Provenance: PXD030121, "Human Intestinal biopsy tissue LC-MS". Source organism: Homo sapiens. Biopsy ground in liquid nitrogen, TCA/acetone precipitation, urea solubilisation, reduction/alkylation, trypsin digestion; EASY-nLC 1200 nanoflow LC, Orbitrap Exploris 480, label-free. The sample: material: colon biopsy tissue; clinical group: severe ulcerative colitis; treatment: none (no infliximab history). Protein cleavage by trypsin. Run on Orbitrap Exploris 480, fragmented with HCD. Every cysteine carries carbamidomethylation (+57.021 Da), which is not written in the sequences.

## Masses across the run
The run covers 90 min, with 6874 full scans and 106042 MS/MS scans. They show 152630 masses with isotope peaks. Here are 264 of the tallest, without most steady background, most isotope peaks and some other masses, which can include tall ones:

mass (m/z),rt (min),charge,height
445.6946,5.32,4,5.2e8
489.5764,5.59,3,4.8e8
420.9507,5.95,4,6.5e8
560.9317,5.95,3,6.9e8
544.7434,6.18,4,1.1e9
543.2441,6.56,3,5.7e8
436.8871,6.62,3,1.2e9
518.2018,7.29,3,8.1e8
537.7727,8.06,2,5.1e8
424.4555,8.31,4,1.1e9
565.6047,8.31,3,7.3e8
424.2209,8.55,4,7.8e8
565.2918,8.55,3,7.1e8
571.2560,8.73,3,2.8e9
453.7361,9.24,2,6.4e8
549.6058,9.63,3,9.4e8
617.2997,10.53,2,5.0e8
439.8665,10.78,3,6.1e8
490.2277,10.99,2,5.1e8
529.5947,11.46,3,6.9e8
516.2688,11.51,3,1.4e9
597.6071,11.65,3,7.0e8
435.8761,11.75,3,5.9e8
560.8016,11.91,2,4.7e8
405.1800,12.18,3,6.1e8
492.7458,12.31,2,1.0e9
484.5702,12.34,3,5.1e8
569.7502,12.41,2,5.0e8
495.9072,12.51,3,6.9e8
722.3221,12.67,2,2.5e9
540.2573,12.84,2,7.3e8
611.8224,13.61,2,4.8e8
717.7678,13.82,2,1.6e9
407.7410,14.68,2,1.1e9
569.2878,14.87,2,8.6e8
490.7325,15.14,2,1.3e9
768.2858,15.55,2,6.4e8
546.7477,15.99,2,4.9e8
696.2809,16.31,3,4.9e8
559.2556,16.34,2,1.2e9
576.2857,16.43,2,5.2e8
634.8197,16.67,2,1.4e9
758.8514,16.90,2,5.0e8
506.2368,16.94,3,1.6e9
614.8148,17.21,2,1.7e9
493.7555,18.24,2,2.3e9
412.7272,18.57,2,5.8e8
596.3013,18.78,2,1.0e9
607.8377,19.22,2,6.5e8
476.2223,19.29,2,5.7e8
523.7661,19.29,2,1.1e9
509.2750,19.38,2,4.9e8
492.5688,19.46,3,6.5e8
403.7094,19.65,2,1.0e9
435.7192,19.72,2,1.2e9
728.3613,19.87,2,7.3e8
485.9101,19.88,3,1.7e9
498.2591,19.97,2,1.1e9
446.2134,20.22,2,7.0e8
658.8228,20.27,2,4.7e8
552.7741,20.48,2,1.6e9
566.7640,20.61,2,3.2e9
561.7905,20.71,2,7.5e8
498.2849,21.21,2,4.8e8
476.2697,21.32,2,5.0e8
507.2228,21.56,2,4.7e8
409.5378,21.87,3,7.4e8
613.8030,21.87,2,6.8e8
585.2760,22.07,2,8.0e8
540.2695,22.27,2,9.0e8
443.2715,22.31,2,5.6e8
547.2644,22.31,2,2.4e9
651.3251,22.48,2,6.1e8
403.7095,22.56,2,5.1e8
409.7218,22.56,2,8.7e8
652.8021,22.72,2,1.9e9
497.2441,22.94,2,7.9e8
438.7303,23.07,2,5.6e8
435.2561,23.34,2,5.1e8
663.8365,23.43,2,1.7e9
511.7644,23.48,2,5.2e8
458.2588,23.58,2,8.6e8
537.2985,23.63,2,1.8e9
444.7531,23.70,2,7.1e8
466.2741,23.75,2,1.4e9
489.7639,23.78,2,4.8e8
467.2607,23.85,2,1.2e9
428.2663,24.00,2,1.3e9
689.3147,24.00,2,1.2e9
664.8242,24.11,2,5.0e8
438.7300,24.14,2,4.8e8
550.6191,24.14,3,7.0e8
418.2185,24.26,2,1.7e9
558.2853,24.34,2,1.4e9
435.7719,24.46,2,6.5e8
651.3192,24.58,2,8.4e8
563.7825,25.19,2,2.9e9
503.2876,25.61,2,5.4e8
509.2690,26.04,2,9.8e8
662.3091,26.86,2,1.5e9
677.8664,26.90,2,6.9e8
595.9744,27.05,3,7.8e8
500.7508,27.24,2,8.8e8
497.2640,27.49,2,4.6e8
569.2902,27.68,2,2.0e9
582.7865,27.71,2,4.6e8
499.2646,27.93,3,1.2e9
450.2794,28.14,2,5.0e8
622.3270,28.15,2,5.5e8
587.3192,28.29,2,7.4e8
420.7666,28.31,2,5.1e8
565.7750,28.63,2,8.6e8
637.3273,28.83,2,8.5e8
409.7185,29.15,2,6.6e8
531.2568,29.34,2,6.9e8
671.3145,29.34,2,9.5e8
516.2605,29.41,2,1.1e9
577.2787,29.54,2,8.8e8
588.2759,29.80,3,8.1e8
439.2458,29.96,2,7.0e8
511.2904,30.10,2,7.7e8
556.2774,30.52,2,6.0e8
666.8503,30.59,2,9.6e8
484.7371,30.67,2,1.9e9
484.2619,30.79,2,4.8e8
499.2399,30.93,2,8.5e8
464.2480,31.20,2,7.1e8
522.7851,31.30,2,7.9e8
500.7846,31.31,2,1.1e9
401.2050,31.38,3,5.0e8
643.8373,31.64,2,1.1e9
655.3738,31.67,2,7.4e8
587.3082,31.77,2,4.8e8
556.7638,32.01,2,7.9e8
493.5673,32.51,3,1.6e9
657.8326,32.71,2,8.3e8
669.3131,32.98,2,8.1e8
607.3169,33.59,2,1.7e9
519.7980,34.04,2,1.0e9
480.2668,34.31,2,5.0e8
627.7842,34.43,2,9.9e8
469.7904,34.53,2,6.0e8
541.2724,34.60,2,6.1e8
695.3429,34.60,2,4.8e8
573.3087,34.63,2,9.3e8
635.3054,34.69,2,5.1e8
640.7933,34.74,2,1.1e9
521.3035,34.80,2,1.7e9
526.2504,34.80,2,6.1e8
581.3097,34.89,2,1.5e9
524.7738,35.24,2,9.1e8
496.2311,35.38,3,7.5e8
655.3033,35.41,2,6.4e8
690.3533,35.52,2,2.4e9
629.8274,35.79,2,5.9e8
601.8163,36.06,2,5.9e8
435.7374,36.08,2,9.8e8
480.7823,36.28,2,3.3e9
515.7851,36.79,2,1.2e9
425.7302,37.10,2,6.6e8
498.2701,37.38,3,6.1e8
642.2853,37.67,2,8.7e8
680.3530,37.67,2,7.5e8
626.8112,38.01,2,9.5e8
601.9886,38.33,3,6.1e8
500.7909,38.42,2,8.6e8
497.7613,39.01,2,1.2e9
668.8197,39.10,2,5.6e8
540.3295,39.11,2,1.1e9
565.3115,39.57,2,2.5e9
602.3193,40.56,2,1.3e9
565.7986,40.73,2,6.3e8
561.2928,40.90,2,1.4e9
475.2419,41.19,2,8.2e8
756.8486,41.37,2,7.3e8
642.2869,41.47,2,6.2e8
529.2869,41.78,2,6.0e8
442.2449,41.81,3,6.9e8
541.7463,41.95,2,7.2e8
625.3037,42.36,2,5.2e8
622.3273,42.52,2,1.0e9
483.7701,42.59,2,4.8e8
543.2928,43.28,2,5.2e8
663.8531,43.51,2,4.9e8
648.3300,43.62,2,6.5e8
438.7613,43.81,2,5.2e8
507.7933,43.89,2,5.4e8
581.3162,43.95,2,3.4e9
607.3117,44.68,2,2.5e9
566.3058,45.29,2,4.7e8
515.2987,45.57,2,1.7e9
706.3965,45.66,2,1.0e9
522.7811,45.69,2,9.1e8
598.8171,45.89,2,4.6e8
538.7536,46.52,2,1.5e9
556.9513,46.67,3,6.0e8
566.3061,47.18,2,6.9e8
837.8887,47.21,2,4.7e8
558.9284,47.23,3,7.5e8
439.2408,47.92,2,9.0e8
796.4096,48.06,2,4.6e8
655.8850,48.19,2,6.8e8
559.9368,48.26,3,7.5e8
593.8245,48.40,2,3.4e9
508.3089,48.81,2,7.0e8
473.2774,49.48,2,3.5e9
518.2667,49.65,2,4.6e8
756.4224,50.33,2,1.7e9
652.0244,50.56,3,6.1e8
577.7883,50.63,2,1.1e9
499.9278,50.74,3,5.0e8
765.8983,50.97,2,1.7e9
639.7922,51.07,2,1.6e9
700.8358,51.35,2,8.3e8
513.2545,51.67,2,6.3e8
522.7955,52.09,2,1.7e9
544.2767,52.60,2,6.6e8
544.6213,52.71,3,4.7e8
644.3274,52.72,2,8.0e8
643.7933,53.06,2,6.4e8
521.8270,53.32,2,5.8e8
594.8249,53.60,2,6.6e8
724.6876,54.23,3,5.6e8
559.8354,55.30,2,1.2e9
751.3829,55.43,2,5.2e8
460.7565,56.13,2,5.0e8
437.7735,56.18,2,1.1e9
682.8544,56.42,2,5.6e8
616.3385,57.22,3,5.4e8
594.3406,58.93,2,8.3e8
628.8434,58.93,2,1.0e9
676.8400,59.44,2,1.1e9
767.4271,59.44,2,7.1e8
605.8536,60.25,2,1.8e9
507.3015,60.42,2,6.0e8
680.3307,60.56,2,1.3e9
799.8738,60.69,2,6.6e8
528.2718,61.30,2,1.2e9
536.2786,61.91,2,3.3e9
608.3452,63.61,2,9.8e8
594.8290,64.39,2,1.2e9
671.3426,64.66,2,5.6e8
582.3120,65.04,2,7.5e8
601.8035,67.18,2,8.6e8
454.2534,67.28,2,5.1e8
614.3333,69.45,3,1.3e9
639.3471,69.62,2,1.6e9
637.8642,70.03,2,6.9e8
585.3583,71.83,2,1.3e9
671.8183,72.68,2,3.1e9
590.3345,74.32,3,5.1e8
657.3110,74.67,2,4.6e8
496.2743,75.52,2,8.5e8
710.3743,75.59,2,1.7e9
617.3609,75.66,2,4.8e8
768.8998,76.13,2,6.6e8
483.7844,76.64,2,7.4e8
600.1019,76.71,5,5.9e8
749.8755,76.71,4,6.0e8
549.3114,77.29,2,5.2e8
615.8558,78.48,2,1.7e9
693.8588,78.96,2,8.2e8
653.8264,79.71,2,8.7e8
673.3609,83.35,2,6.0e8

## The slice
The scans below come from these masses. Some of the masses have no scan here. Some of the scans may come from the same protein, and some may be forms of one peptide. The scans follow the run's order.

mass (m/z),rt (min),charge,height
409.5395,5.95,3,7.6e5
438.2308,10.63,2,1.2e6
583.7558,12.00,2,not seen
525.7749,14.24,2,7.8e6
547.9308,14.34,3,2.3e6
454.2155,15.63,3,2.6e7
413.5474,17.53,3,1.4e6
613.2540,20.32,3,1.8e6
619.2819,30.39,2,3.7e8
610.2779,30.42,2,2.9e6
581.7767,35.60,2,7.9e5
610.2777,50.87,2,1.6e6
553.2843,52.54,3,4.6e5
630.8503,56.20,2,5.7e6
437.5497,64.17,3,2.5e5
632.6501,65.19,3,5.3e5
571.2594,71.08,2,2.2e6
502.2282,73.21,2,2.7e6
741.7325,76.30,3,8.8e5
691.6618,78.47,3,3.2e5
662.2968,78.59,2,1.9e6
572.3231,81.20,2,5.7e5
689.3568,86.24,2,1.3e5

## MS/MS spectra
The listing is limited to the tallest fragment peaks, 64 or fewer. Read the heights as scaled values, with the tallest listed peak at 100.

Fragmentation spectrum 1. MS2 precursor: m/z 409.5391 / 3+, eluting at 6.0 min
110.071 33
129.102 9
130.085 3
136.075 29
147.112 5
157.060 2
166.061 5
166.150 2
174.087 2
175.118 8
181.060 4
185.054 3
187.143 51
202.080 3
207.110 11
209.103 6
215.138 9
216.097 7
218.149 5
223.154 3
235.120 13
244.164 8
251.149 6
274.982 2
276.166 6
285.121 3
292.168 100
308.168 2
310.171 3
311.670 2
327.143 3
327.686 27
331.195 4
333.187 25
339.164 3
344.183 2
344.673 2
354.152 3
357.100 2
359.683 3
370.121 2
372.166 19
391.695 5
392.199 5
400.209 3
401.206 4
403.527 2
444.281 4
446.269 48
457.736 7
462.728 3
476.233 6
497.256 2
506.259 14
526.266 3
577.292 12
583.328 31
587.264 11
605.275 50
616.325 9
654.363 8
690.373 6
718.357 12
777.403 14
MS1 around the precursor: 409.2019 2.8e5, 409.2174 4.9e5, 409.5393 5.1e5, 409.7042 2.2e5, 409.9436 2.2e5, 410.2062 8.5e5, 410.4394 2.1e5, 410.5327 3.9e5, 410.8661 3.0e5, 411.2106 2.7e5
Peak annotations:
y1	175.12
y2	276.17
y4	506.26
y5	577.29
y6	690.37
y7	777.40
y8²⁺	457.74
b2	216.10
b9²⁺	476.23
y9-H2O²⁺	497.26
immonium H	110.07
Candidates, best first:
#1 SQPHSLATETR [0.99]

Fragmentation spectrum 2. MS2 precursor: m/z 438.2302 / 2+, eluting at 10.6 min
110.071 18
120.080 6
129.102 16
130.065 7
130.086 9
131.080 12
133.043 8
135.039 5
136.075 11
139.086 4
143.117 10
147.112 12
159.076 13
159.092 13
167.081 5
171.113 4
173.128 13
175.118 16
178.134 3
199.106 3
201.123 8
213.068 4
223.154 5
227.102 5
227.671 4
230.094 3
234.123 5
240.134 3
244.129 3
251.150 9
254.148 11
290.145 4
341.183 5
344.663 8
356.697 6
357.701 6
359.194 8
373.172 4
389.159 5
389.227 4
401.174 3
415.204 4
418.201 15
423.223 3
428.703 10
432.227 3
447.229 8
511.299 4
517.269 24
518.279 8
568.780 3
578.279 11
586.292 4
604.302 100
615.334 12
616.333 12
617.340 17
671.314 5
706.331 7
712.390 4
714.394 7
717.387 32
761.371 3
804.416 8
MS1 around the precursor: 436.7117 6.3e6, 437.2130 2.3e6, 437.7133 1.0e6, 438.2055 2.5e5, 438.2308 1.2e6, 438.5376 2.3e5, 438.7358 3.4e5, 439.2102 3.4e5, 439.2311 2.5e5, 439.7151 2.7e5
Peak annotations:
y1	175.12
y2	290.15
y3	418.20
y4	517.27
y5	604.30
y6	717.39
y7	804.42
b2	159.08
b4	359.19
y3-NH3	401.17
y5-H2O	586.29
b3-H2O	254.15
b4-H2O	341.18
a2	131.08
int(SL-CO)	173.13
int(SL)	201.12
Candidates, best first:
#1 ASLSVQDR [0.99]

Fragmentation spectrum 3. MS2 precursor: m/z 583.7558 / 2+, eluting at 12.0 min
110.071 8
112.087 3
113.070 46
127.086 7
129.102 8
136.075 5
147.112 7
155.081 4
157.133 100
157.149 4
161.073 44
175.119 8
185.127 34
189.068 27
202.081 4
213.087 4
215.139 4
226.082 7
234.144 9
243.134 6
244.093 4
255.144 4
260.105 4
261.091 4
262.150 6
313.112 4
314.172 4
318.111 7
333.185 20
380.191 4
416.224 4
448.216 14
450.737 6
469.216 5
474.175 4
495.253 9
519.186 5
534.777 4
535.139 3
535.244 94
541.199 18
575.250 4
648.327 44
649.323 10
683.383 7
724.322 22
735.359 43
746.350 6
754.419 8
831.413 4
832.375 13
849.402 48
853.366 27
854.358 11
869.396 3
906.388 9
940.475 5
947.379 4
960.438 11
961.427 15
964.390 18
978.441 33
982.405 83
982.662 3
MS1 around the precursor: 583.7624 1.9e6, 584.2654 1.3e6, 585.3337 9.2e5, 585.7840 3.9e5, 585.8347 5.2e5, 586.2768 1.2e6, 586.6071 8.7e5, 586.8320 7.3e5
Peak annotations:
y1	175.12
y2	262.15
y3	333.19
y4	448.22
y5	535.24
y6	648.33
y7	735.36
y8	849.40
y9	978.44
b2	189.07
b3	318.11
b5	519.19
y8-NH3	832.38
y9-H2O	960.44
y9-NH3	961.43
a2	161.07
p-NH3²⁺	575.25
int(NS)	202.08
int(EN-H2O)	226.08
int(EN)	244.09
int(ME)	261.09
immonium R-NH3	112.09
Candidates, best first:
#1 GMENSISDASR [0.99]

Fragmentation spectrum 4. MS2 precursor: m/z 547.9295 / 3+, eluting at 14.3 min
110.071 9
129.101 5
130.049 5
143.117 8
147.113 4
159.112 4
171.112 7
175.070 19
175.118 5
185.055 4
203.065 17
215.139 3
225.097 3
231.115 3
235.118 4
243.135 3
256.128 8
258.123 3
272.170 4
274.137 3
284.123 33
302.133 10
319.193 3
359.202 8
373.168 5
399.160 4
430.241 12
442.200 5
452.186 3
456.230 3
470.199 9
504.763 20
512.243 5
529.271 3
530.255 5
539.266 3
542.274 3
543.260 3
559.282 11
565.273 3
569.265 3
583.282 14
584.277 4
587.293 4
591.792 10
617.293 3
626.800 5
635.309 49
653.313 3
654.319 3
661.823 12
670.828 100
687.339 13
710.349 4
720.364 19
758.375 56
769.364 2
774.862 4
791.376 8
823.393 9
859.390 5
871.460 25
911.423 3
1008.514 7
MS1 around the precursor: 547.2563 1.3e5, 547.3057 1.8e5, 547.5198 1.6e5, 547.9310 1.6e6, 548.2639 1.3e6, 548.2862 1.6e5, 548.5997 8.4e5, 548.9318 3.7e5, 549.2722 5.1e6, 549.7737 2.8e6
Peak annotations:
y1	175.12
y2	272.17
y3	359.20
y4	430.24
y5	559.28
y6	687.34
y7	758.38
y8	871.46
y9	1008.51
y9²⁺	504.76
y11²⁺	591.79
y12²⁺	635.31
y13²⁺	670.83
y14²⁺	720.36
b2	203.07
b3	302.13
b4	373.17
y11-NH3²⁺	583.28
y12-NH3²⁺	626.80
y13-H2O²⁺	661.82
b2-H2O	185.06
b3-H2O	284.12
a2	175.07
a3	274.14
int(VA-CO)	143.12
int(VA)	171.11
int(SH)	225.10
int(ASP)	256.13
int(SSSH)	399.16
immonium H	110.07
Candidates, best first:
#1 DSVASSSHIAQEASPR [0.99]

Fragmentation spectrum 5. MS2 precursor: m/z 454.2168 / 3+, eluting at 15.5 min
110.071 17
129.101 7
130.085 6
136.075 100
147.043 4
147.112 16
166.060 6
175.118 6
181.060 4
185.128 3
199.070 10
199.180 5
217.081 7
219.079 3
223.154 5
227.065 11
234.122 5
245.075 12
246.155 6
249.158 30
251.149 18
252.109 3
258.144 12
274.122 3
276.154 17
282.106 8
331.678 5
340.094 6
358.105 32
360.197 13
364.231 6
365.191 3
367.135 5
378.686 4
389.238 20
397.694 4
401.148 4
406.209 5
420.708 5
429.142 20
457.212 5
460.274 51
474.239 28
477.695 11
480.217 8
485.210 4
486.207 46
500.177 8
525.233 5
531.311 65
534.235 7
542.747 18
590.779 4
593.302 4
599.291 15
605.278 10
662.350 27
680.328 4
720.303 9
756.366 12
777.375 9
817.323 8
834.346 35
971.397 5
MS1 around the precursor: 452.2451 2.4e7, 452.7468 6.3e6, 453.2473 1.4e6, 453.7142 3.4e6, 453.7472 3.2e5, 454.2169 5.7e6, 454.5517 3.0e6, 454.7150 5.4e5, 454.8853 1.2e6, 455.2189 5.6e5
Peak annotations:
y1	175.12
y2	246.16
y3	360.20
y4	474.24
y5	605.28
y6	720.30
y7	834.35
y8	971.40
y8²⁺	486.21
y9²⁺	542.75
y10²⁺	599.29
b6	756.37
b6²⁺	378.69
y4-NH3	457.21
y7-NH3	817.32
y8-NH3²⁺	477.70
y9-NH3²⁺	534.24
y10-NH3²⁺	590.78
a2	249.16
int(LH-CO)	223.15
int(LH)	251.15
int(HN)	252.11
int(LLH)	364.23
int(LHN)	365.19
int(HND)	367.14
int(LHND)	480.22
immonium H	110.07
immonium Y	136.08
Candidates, best first:
#1 YLLHNDMNNAR [0.99]

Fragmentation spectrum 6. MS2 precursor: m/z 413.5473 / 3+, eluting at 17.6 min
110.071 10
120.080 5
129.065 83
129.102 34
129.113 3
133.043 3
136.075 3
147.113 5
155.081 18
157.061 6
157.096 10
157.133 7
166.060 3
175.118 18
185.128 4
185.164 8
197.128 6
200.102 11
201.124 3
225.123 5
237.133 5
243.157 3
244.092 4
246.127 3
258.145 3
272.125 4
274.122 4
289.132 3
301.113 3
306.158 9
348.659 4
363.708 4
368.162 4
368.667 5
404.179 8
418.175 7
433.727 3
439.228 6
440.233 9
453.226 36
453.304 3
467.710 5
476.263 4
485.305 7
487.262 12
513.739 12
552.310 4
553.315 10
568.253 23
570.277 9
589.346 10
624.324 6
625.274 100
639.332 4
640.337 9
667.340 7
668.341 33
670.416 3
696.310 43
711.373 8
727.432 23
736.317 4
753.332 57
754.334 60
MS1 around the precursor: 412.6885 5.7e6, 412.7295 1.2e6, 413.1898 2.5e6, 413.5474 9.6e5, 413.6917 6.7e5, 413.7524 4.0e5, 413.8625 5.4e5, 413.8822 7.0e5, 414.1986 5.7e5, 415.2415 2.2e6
Peak annotations:
y1	175.12
y5	487.26
y6	624.32
y8²⁺	433.73
y9²⁺	513.74
y10²⁺	570.28
y7-NH3²⁺	368.67
a2	185.16
immonium H	110.07
immonium R	129.11
immonium C(cam)	133.04
Candidates, best first:
#1 VLCLEHPGSAR [0.75]

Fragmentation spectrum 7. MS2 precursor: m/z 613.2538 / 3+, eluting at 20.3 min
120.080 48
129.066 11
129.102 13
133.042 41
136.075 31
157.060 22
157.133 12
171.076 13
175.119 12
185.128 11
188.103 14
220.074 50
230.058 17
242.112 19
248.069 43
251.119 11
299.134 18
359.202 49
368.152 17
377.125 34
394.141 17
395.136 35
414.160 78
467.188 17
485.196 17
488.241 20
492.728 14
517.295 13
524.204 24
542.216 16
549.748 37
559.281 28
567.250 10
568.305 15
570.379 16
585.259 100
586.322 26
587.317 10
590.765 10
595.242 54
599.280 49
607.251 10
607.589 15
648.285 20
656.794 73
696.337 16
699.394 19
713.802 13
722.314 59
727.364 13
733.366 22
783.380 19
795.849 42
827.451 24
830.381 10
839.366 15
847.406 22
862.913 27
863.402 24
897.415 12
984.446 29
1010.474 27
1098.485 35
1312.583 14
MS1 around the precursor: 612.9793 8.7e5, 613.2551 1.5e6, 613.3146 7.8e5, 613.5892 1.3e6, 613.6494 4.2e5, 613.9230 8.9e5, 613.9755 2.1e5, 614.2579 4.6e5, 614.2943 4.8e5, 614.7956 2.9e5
Peak annotations:
y1	175.12
y3	359.20
y4	488.24
y5	559.28
y6	696.34
y7	783.38
y8	897.42
y9	984.45
y9²⁺	492.73
y10	1098.49
y10²⁺	549.75
y11²⁺	599.28
y12	1312.58
y12²⁺	656.79
y13²⁺	722.31
y14²⁺	795.85
y15²⁺	839.37
b2	248.07
b3	395.14
y11-NH3²⁺	590.77
y12-NH3²⁺	648.29
y13-NH3²⁺	713.80
b2-H2O	230.06
b3-H2O	377.13
a1	133.04
a2	220.07
p-H2O³⁺	607.25
int(FMD)	394.14
immonium F	120.08
p-H2O³⁺ isotope	607.59
Candidates, best first:
#1 CSFMDVNSNSHAEPSR [0.99]

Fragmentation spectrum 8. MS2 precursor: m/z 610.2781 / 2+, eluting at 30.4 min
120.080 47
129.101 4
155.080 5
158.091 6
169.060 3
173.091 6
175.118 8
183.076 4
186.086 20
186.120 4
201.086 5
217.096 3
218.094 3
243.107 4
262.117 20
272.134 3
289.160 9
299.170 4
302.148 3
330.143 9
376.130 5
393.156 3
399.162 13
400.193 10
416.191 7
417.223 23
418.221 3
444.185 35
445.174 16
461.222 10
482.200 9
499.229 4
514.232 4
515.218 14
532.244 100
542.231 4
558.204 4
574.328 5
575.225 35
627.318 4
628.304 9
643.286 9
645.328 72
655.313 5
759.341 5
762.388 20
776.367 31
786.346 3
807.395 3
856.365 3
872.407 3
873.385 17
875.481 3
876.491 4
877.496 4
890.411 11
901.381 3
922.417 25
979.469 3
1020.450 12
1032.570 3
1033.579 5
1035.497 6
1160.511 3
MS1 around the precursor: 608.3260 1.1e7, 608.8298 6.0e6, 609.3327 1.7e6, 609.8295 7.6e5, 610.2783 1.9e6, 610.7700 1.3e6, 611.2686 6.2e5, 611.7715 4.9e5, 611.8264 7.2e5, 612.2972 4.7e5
Peak annotations:
y1	175.12
y2	289.16
y4	532.24
y5	645.33
y6	776.37
y7	890.41
b2	183.08
b3	330.14
b4	444.19
b5	575.23
y1-NH3	158.09
y2-NH3	272.13
y3-NH3	400.19
y4-H2O	514.23
y4-NH3	515.22
y5-H2O	627.32
y5-NH3	628.30
y6-NH3	759.34
y7-H2O	872.41
y7-NH3	873.39
y8-NH3	1020.45
b5-NH3	558.20
a2	155.08
a3	302.15
a4	416.19
int(QN)	243.11
int(FN)	262.12
int(FNM)	393.16
immonium F	120.08
Candidates, best first:
#1 (-18.01)-EAFNMIDQNR [0.75]

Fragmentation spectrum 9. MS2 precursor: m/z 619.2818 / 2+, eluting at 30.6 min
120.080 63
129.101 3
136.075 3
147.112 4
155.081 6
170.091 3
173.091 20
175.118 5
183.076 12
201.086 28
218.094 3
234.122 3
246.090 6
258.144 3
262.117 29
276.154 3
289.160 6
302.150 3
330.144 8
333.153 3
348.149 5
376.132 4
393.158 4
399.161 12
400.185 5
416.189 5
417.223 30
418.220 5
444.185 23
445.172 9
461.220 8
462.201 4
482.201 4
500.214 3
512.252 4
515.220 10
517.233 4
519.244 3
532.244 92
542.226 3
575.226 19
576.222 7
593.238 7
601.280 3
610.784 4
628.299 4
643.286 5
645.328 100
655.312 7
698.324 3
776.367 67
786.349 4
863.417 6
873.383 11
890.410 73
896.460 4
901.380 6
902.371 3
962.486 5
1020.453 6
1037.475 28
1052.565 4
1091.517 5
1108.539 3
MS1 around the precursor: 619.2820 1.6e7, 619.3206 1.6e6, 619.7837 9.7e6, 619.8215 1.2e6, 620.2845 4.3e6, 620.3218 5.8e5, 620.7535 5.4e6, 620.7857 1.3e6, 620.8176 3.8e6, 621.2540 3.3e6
Peak annotations:
y1	175.12
y2	289.16
y3	417.22
y4	532.24
y5	645.33
y6	776.37
y7	890.41
y8	1037.48
y8²⁺	519.24
b2	201.09
b3	348.15
b4	462.20
b5	593.24
y4-NH3	515.22
y5-NH3	628.30
y7-NH3	873.38
y8-NH3	1020.45
b2-H2O	183.08
b3-H2O	330.14
b4-H2O	444.19
b4-NH3	445.17
b5-H2O	575.23
a2	173.09
int(NM-CO)	218.09
int(FN-CO)	234.12
int(NM)	246.09
int(FN)	262.12
int(AFN)	333.15
int(FNM)	393.16
immonium F	120.08
Candidates, best first:
#1 EAFNMIDQNR [0.99]

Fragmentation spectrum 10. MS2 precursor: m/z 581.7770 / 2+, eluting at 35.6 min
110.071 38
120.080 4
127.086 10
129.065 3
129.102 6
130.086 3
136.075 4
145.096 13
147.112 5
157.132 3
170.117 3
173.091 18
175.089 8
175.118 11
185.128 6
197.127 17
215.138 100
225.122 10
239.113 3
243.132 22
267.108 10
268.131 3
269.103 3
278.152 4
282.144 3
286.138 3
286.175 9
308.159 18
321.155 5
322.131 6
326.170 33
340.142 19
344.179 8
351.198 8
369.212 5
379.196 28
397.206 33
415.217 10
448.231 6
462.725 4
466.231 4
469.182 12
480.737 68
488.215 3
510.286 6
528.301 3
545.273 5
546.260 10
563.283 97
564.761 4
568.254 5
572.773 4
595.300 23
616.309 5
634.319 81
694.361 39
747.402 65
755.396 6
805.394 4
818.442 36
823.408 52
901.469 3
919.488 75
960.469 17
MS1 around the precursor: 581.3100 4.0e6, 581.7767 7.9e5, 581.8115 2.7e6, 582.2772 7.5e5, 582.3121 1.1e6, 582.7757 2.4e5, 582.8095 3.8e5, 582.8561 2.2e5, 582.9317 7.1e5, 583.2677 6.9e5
Peak annotations:
y1	175.12
y3	448.23
y4	595.30
y5	694.36
y6	823.41
y7	960.47
y7²⁺	480.74
y8²⁺	546.26
b3	340.14
b4	469.18
b5	568.25
y6-H2O	805.39
b3-H2O	322.13
a2	175.09
p-H2O²⁺	572.77
immonium H	110.07
immonium F	120.08
Candidates, best first:
#1 AMHEVFLCR [0.99]

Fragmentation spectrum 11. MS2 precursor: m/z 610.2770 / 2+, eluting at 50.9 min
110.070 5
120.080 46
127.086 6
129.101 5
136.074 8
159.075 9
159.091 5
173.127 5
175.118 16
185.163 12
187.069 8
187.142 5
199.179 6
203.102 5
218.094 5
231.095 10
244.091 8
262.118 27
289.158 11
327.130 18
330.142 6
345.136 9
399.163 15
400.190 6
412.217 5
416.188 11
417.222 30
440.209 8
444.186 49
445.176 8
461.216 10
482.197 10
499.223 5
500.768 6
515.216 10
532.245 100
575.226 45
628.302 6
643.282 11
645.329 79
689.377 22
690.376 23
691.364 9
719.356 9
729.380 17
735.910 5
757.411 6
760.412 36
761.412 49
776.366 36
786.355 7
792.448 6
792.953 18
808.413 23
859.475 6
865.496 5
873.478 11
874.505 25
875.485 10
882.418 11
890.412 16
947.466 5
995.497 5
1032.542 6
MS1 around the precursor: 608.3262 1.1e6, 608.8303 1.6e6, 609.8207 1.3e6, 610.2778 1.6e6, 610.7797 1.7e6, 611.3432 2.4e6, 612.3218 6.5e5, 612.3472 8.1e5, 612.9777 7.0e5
Against scan 9, this peptide measures about 18.01 Da lighter. The peaks in common include scan 9's y1, y2, y3, y4, y5, y6 and y7. Moved by the same mass: scan 9's b3 to 330.14, b4 to 444.19, b5 to 575.23.
Peak annotations:
y1	175.12
y2	289.16
y3	417.22
y4	532.25
y5	645.33
y6	776.37
y7	890.41
b3	330.14
b4	444.19
b5	575.23
y3-NH3	400.19
y4-NH3	515.22
y5-NH3	628.30
a4	416.19
int(DQ)	244.09
int(FN)	262.12
immonium F	120.08
Candidates, best first:
#1 (-18.01)-EAFNMIDQNR [0.75]

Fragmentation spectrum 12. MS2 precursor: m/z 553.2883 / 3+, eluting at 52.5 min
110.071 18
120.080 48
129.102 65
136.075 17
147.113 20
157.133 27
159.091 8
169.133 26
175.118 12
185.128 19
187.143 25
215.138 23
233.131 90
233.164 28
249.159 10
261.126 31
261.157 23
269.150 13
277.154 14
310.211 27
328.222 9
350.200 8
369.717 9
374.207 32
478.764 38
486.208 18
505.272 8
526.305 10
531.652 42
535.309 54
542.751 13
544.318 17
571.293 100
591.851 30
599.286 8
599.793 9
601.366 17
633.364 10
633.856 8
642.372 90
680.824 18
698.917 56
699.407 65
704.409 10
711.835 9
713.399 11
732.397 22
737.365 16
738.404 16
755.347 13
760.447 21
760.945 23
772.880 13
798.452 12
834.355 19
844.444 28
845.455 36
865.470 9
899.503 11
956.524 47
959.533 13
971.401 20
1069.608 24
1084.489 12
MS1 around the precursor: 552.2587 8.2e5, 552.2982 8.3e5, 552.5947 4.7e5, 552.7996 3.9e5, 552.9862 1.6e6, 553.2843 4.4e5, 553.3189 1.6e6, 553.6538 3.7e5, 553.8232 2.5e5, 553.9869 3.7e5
Compared with scan 5, the neutral mass is about 297.21 Da heavier. Shared peaks include scan 5's y1, y7, y8, y8²⁺, y9²⁺ and y10²⁺.
Peak annotations:
y1	175.12
y7	834.36
y8	971.40
y8²⁺	486.21
y9	1084.49
y9²⁺	542.75
y10²⁺	599.29
y11²⁺	680.82
y12²⁺	737.37
y13²⁺	772.88
b2	185.13
a2	157.13
immonium H	110.07
immonium Y	136.08
y10²⁺ isotope	599.79
Candidates, best first:
#1 LALYLLHNDMNNAR [0.90]

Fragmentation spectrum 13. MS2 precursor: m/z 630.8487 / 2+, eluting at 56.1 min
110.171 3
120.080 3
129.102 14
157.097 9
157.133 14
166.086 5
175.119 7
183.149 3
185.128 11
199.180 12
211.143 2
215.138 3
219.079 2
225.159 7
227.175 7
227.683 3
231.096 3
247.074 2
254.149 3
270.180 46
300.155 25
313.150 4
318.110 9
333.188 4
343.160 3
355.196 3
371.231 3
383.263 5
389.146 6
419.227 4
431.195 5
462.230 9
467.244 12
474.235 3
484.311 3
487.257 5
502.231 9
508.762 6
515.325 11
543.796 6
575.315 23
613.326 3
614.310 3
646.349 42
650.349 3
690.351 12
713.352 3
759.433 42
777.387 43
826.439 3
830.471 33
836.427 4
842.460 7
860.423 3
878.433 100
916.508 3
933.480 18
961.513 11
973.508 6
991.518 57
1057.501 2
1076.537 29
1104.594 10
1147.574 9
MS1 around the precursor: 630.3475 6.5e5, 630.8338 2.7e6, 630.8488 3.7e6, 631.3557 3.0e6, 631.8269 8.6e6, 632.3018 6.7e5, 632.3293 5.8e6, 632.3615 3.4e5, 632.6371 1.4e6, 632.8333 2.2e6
Peak annotations:
y1	166.09
y4	419.23
y6	690.35
y7	777.39
y8	878.43
y9	991.52
y10	1104.59
b2	157.10
b3	270.18
b4	383.26
b5	484.31
y8-H2O	860.42
y9-H2O	973.51
y9-H2O²⁺	487.26
y10-H2O²⁺	543.80
a2	129.10
int(IL-CO)	199.18
int(LT)	215.14
int(IL)	227.18
int(PGV)	254.15
immonium F	120.08
Candidates, best first:
#1 GVILTSDRPGVF [0.99]

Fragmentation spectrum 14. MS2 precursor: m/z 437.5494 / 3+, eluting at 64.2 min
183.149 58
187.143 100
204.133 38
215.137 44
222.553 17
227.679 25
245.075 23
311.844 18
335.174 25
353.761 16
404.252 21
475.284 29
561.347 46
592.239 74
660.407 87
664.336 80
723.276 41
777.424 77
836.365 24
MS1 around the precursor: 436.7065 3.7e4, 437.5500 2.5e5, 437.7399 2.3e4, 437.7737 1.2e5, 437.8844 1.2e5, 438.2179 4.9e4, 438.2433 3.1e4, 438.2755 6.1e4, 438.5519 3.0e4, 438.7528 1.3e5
Peak annotations:
y2	204.13
y4	404.25
y5	475.28
b2	245.08
b5	592.24
b6	723.28
b7	836.37
Candidates, best first:
#1 EDLHD(-18.01)MLASLGK [0.70]
#2 ED(-18.01)LHDMLASLGK [0.10]
#3 E(-18.01)DLHDMLASLGK [0.05]

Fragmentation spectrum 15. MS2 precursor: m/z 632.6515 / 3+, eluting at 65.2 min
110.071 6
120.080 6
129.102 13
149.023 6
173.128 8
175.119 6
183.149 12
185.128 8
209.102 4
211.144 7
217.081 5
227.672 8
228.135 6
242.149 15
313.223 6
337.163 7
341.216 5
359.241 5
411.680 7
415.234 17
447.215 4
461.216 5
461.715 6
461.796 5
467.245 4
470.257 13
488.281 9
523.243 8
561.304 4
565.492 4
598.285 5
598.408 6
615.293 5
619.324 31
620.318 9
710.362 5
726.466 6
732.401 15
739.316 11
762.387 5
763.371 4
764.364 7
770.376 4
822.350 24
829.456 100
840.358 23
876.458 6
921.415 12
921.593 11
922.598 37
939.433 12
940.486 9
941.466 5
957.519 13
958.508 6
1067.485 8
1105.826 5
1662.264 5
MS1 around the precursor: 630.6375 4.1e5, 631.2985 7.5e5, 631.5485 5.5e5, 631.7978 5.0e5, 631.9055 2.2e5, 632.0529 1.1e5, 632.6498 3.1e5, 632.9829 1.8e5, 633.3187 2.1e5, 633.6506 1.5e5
Peak annotations:
y1	175.12
y3	359.24
y4	488.28
y5	619.32
y6	732.40
y7	829.46
y7²⁺	415.23
y8	957.52
b2	209.10
b3	337.16
b4	523.24
b6	739.32
b7	840.36
b8	939.43
b9	1067.49
y8-NH3	940.49
y8-H2O²⁺	470.26
b7-H2O	822.35
b7-H2O²⁺	411.68
b8-H2O	921.42
b8-H2O²⁺	461.22
b8-NH3²⁺	461.72
int(PI-CO)	183.15
int(AL)	185.13
int(PI)	211.14
int(SE)	217.08
int(VQ)	228.14
immonium H	110.07
Candidates, best first:
#1 AHQWSETVQPIMEALR [0.99]

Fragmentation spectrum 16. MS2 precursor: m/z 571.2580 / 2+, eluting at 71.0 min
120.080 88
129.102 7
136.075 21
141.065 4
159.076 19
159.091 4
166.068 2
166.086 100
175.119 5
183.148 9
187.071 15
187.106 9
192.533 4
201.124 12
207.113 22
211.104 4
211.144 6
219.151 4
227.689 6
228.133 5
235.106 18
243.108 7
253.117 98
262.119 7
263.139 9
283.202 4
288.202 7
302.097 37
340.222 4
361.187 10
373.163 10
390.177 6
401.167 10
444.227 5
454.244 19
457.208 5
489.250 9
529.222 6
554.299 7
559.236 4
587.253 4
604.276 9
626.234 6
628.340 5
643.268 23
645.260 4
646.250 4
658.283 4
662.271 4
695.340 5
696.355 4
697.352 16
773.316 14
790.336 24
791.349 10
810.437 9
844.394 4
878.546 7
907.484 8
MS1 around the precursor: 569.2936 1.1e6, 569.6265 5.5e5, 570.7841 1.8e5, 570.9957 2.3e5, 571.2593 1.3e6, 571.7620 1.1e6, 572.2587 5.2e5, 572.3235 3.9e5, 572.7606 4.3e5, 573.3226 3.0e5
Peak annotations:
y1	166.09
y2	253.12
b2	187.07
b3	302.10
b4	401.17
b5	529.22
b6	643.27
b7	790.34
y2-H2O	235.11
b6-NH3	626.23
b7-NH3	773.32
a2	159.08
int(VS)	187.11
int(VQ)	228.13
int(QN)	243.11
int(NF)	262.12
int(NFV)	361.19
int(QNF)	390.18
immonium F	120.08
Candidates, best first:
#1 DADVQNFVSF [0.99]

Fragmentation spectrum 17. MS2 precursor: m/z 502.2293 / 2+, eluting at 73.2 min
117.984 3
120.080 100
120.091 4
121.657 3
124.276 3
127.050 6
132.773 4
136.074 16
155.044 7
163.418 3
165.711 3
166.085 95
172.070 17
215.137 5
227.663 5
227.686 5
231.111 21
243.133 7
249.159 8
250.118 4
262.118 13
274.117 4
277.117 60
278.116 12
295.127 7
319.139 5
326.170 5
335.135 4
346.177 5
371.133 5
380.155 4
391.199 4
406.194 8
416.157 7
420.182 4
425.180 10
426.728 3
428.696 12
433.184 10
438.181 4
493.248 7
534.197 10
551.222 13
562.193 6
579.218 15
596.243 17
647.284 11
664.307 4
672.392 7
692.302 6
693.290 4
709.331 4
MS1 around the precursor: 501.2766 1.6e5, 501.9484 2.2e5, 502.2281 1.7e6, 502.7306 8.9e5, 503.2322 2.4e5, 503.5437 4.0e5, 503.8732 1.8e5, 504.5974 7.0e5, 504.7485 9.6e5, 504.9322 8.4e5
Peak annotations:
y1	166.09
y2	295.13
b2	172.07
b3	319.14
b4	433.18
b5	596.24
b6	709.33
y2-H2O	277.12
b2-NH3	155.04
b4-NH3	416.16
b5-NH3	579.22
b6-NH3	692.30
int(IE-CO)	215.14
int(IE)	243.13
int(NF)	262.12
int(YIE)	406.19
int(FNY)	425.18
immonium F	120.08
immonium Y	136.07
Candidates, best first:
#1 GNFNYIEF [0.99]

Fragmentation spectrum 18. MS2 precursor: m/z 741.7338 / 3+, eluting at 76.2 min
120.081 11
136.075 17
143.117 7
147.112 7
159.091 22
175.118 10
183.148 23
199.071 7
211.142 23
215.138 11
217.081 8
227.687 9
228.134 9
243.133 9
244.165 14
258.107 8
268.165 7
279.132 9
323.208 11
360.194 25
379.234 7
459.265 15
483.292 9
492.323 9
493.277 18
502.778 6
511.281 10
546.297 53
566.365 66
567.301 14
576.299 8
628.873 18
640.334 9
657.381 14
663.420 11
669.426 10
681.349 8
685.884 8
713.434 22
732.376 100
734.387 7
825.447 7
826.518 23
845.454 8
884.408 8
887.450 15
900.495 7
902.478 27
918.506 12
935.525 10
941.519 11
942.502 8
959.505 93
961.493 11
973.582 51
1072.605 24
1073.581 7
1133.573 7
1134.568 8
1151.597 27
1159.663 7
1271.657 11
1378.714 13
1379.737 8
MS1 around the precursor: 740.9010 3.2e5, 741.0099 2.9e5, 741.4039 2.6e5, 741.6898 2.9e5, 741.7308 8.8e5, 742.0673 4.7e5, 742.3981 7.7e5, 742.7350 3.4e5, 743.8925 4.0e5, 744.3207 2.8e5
Peak annotations:
y1	175.12
y3	360.19
y4	459.27
y5	546.30
y6	732.38
y7	845.45
y8	902.48
y9	959.51
y10	1072.61
b2	211.14
b4	379.23
b5	492.32
b6	663.42
b9	935.53
b11	1151.60
b11²⁺	576.30
b14	1378.71
y12-NH3	1271.66
b6-H2O²⁺	323.21
b9-NH3	918.51
b10-H2O²⁺	502.78
b11-H2O	1133.57
b11-NH3	1134.57
b11-H2O²⁺	567.30
b14-NH3²⁺	681.35
a2	183.15
int(SE-H2O)	199.07
int(EL-CO)	215.14
int(SE)	217.08
int(LGG)	228.13
int(EL)	243.13
immonium W	159.09
Candidates, best first:
#1 IPPAIK(+43.01)SANSELGGIWSVGQR [0.85]

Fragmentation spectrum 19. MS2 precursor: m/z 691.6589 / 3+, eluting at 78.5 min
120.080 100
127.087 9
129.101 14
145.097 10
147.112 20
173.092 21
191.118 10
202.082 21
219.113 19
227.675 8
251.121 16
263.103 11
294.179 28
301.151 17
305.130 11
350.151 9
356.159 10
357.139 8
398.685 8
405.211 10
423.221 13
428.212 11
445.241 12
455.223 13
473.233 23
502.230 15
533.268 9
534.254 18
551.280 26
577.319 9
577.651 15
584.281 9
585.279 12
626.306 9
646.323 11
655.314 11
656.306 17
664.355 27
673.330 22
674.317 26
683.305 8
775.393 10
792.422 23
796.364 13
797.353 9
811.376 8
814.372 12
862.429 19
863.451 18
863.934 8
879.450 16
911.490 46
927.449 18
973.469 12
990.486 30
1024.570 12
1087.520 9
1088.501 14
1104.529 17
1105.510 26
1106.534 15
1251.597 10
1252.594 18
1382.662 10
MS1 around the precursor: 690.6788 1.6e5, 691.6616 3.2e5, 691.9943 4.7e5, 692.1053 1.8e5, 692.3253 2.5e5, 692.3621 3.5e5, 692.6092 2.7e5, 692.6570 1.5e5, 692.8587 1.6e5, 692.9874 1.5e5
Peak annotations:
y1	147.11
y2	294.18
y3	423.22
y4	551.28
y5	664.36
y6	792.42
y7	879.45
y9	1104.53
y10	1251.60
y10²⁺	626.31
y11	1382.66
b2	173.09
b5	473.23
y1-H2O	129.10
y3-H2O	405.21
y4-H2O	533.27
y4-NH3	534.25
y6-NH3	775.39
y7-NH3	862.43
y8-NH3	990.49
y9-NH3	1087.52
y11-NH3²⁺	683.31
b4-H2O	356.16
b4-NH3	357.14
b5-H2O	455.22
b7-H2O	673.33
b7-NH3	674.32
a2	145.10
a5	445.24
int(FA-CO)	191.12
int(SN)	202.08
int(FA)	219.11
int(SNV)	301.15
int(FAM)	350.15
immonium F	120.08
Candidates, best first:
#1 ATSNVFAMFD(-18.01)QSQIQEFK [0.85]

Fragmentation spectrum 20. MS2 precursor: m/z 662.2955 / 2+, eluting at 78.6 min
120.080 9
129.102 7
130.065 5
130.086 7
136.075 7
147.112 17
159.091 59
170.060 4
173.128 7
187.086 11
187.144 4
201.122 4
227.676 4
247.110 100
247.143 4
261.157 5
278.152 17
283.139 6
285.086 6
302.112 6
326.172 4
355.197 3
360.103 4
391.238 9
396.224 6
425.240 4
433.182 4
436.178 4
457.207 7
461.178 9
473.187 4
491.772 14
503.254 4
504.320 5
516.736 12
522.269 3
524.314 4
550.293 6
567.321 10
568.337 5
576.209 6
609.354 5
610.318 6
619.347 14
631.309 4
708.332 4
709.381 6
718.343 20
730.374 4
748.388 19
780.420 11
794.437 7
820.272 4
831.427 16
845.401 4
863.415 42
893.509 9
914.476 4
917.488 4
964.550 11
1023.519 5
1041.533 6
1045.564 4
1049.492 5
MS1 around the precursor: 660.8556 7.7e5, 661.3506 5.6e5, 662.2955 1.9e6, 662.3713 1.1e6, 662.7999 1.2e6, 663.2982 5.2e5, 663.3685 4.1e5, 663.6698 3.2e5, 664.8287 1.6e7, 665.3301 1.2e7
Peak annotations:
y1	147.11
y2	278.15
y3	391.24
y4	504.32
y5	619.35
y6	748.39
y7	863.42
y8	1049.49
b3	461.18
b4	576.21
b6	820.27
y1-H2O	129.10
y1-NH3	130.09
y6-H2O	730.37
y7-H2O	845.40
y8-NH3²⁺	516.74
a2	247.11
a3	433.18
int(WD)	302.11
int(DED)	360.10
int(DEDL)	473.19
immonium Y	136.08
immonium W	159.09
Candidates, best first:
#1 (-17.03)-QYWDEDLLMK [0.99]

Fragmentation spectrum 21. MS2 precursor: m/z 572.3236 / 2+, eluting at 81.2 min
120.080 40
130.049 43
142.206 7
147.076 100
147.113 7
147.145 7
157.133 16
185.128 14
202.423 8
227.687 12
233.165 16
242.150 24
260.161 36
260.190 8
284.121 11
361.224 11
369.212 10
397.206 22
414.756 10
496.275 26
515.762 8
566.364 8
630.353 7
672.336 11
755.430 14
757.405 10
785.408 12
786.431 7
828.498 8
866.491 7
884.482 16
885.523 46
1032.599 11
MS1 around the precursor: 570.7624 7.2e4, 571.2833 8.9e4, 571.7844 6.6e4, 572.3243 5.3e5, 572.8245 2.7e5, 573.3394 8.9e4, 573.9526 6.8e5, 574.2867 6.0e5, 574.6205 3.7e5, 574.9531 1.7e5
Peak annotations:
y1	147.08
y2	260.16
y7	755.43
b2	185.13
b3	242.15
b7	672.34
b9	884.48
y1-NH3	130.05
a2	157.13
int(PEG)	284.12
int(PEGL)	397.21
int(PEGLV)	496.28
immonium F	120.08
Candidates, best first:
#1 ALGFPEGLVIQ [0.99]

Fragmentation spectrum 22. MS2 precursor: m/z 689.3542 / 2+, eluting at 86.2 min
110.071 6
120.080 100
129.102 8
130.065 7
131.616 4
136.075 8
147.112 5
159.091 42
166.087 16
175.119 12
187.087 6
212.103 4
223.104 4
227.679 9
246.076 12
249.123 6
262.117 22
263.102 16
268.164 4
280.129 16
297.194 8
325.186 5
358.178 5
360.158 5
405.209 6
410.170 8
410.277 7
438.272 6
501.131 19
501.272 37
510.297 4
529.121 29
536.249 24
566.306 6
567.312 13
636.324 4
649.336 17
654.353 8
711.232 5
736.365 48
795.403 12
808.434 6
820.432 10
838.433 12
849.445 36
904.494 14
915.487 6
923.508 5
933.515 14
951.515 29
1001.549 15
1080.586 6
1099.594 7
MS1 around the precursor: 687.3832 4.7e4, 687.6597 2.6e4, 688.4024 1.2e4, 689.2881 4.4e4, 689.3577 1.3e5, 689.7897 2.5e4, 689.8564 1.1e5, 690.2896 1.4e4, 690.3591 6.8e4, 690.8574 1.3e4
Peak annotations:
y1	166.09
y2	280.13
b3	212.10
b4	325.19
b5	438.27
b6	567.31
b7	654.35
b9	838.43
b10	951.52
y2-H2O	262.12
y2-NH3	263.10
y3-NH3	410.17
b10-H2O	933.52
b11-H2O	1080.59
a4	297.19
a5	410.28
int(PGL)	268.16
int(PGLLE)	510.30
immonium F	120.08
Candidates, best first:
#1 GPGLLESPSIFNF [0.99]

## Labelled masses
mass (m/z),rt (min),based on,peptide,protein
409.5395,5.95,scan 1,SQPHSLATETR,KIAA1217
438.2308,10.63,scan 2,ASLSVQDR,PARP10
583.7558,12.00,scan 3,GMENSISDASR,KIAA1217
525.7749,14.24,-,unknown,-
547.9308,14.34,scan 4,DSVASSSHIAQEASPR,KIAA1217
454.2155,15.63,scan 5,YLLHNDMNNAR,COPS8
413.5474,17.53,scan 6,VLCLEHPGSAR (uncertain),"PARP10, if the peptide is right"
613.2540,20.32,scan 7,CSFMDVNSNSHAEPSR,KIAA1217
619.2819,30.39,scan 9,EAFNMIDQNR,MYL12A (or a close relative)
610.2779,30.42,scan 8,(-18.01)-EAFNMIDQNR (uncertain),"MYL12A (or a close relative), if the peptide is right"
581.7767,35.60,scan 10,AMHEVFLCR,SNX6
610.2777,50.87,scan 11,(-18.01)-EAFNMIDQNR (uncertain),"MYL12A (or a close relative), if the peptide is right"
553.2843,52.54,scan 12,LALYLLHNDMNNAR,COPS8
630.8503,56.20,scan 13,GVILTSDRPGVF,ECI1
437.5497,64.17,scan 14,EDLHD(-18.01)MLASLGK (site uncertain),MYL12A (or a close relative)
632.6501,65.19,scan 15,AHQWSETVQPIMEALR,COPS8
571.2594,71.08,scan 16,DADVQNFVSF,ECI1
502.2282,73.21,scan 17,GNFNYIEF,MYL12A (or a close relative)
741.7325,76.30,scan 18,IPPAIK(+43.01)SANSELGGIWSVGQR,COPS8
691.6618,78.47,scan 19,ATSNVFAMFD(-18.01)QSQIQEFK,MYL12A (or a close relative)
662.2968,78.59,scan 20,(-17.03)-QYWDEDLLMK,SCG2
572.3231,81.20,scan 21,ALGFPEGLVIQ,RAD23B
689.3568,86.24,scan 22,GPGLLESPSIFNF,LARP4B

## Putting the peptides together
- Scans 1, 3, 4 and 7: 4 peptides of Sickle tail protein homolog (KIAA1217, Q5T5P2). These scans cover residues 1143-1158, 1221-1231, 1521-1531 and 1698-1713 of its 1943 residues.
- Scans 5, 12, 15 and 18: 4 peptides of COP9 signalosome complex subunit 8 (COPS8, Q99627). These scans cover residues 41-54, 60-80 and 95-110 of its 209 residues.
- Scans 9, 14, 17 and 19: 4 peptides of Myosin regulatory light chain 12A (MYL12A, P19105). These scans cover residues 17-44, 51-62 and 151-158 of its 171 residues. Each could also come from a close relative. Scans 8 and 11 may belong here too.
- Scans 13 and 16: 2 peptides of Enoyl-CoA delta isomerase 1, mitochondrial (ECI1, P42126). These scans cover residues 93-104 and 271-280 of its 302 residues.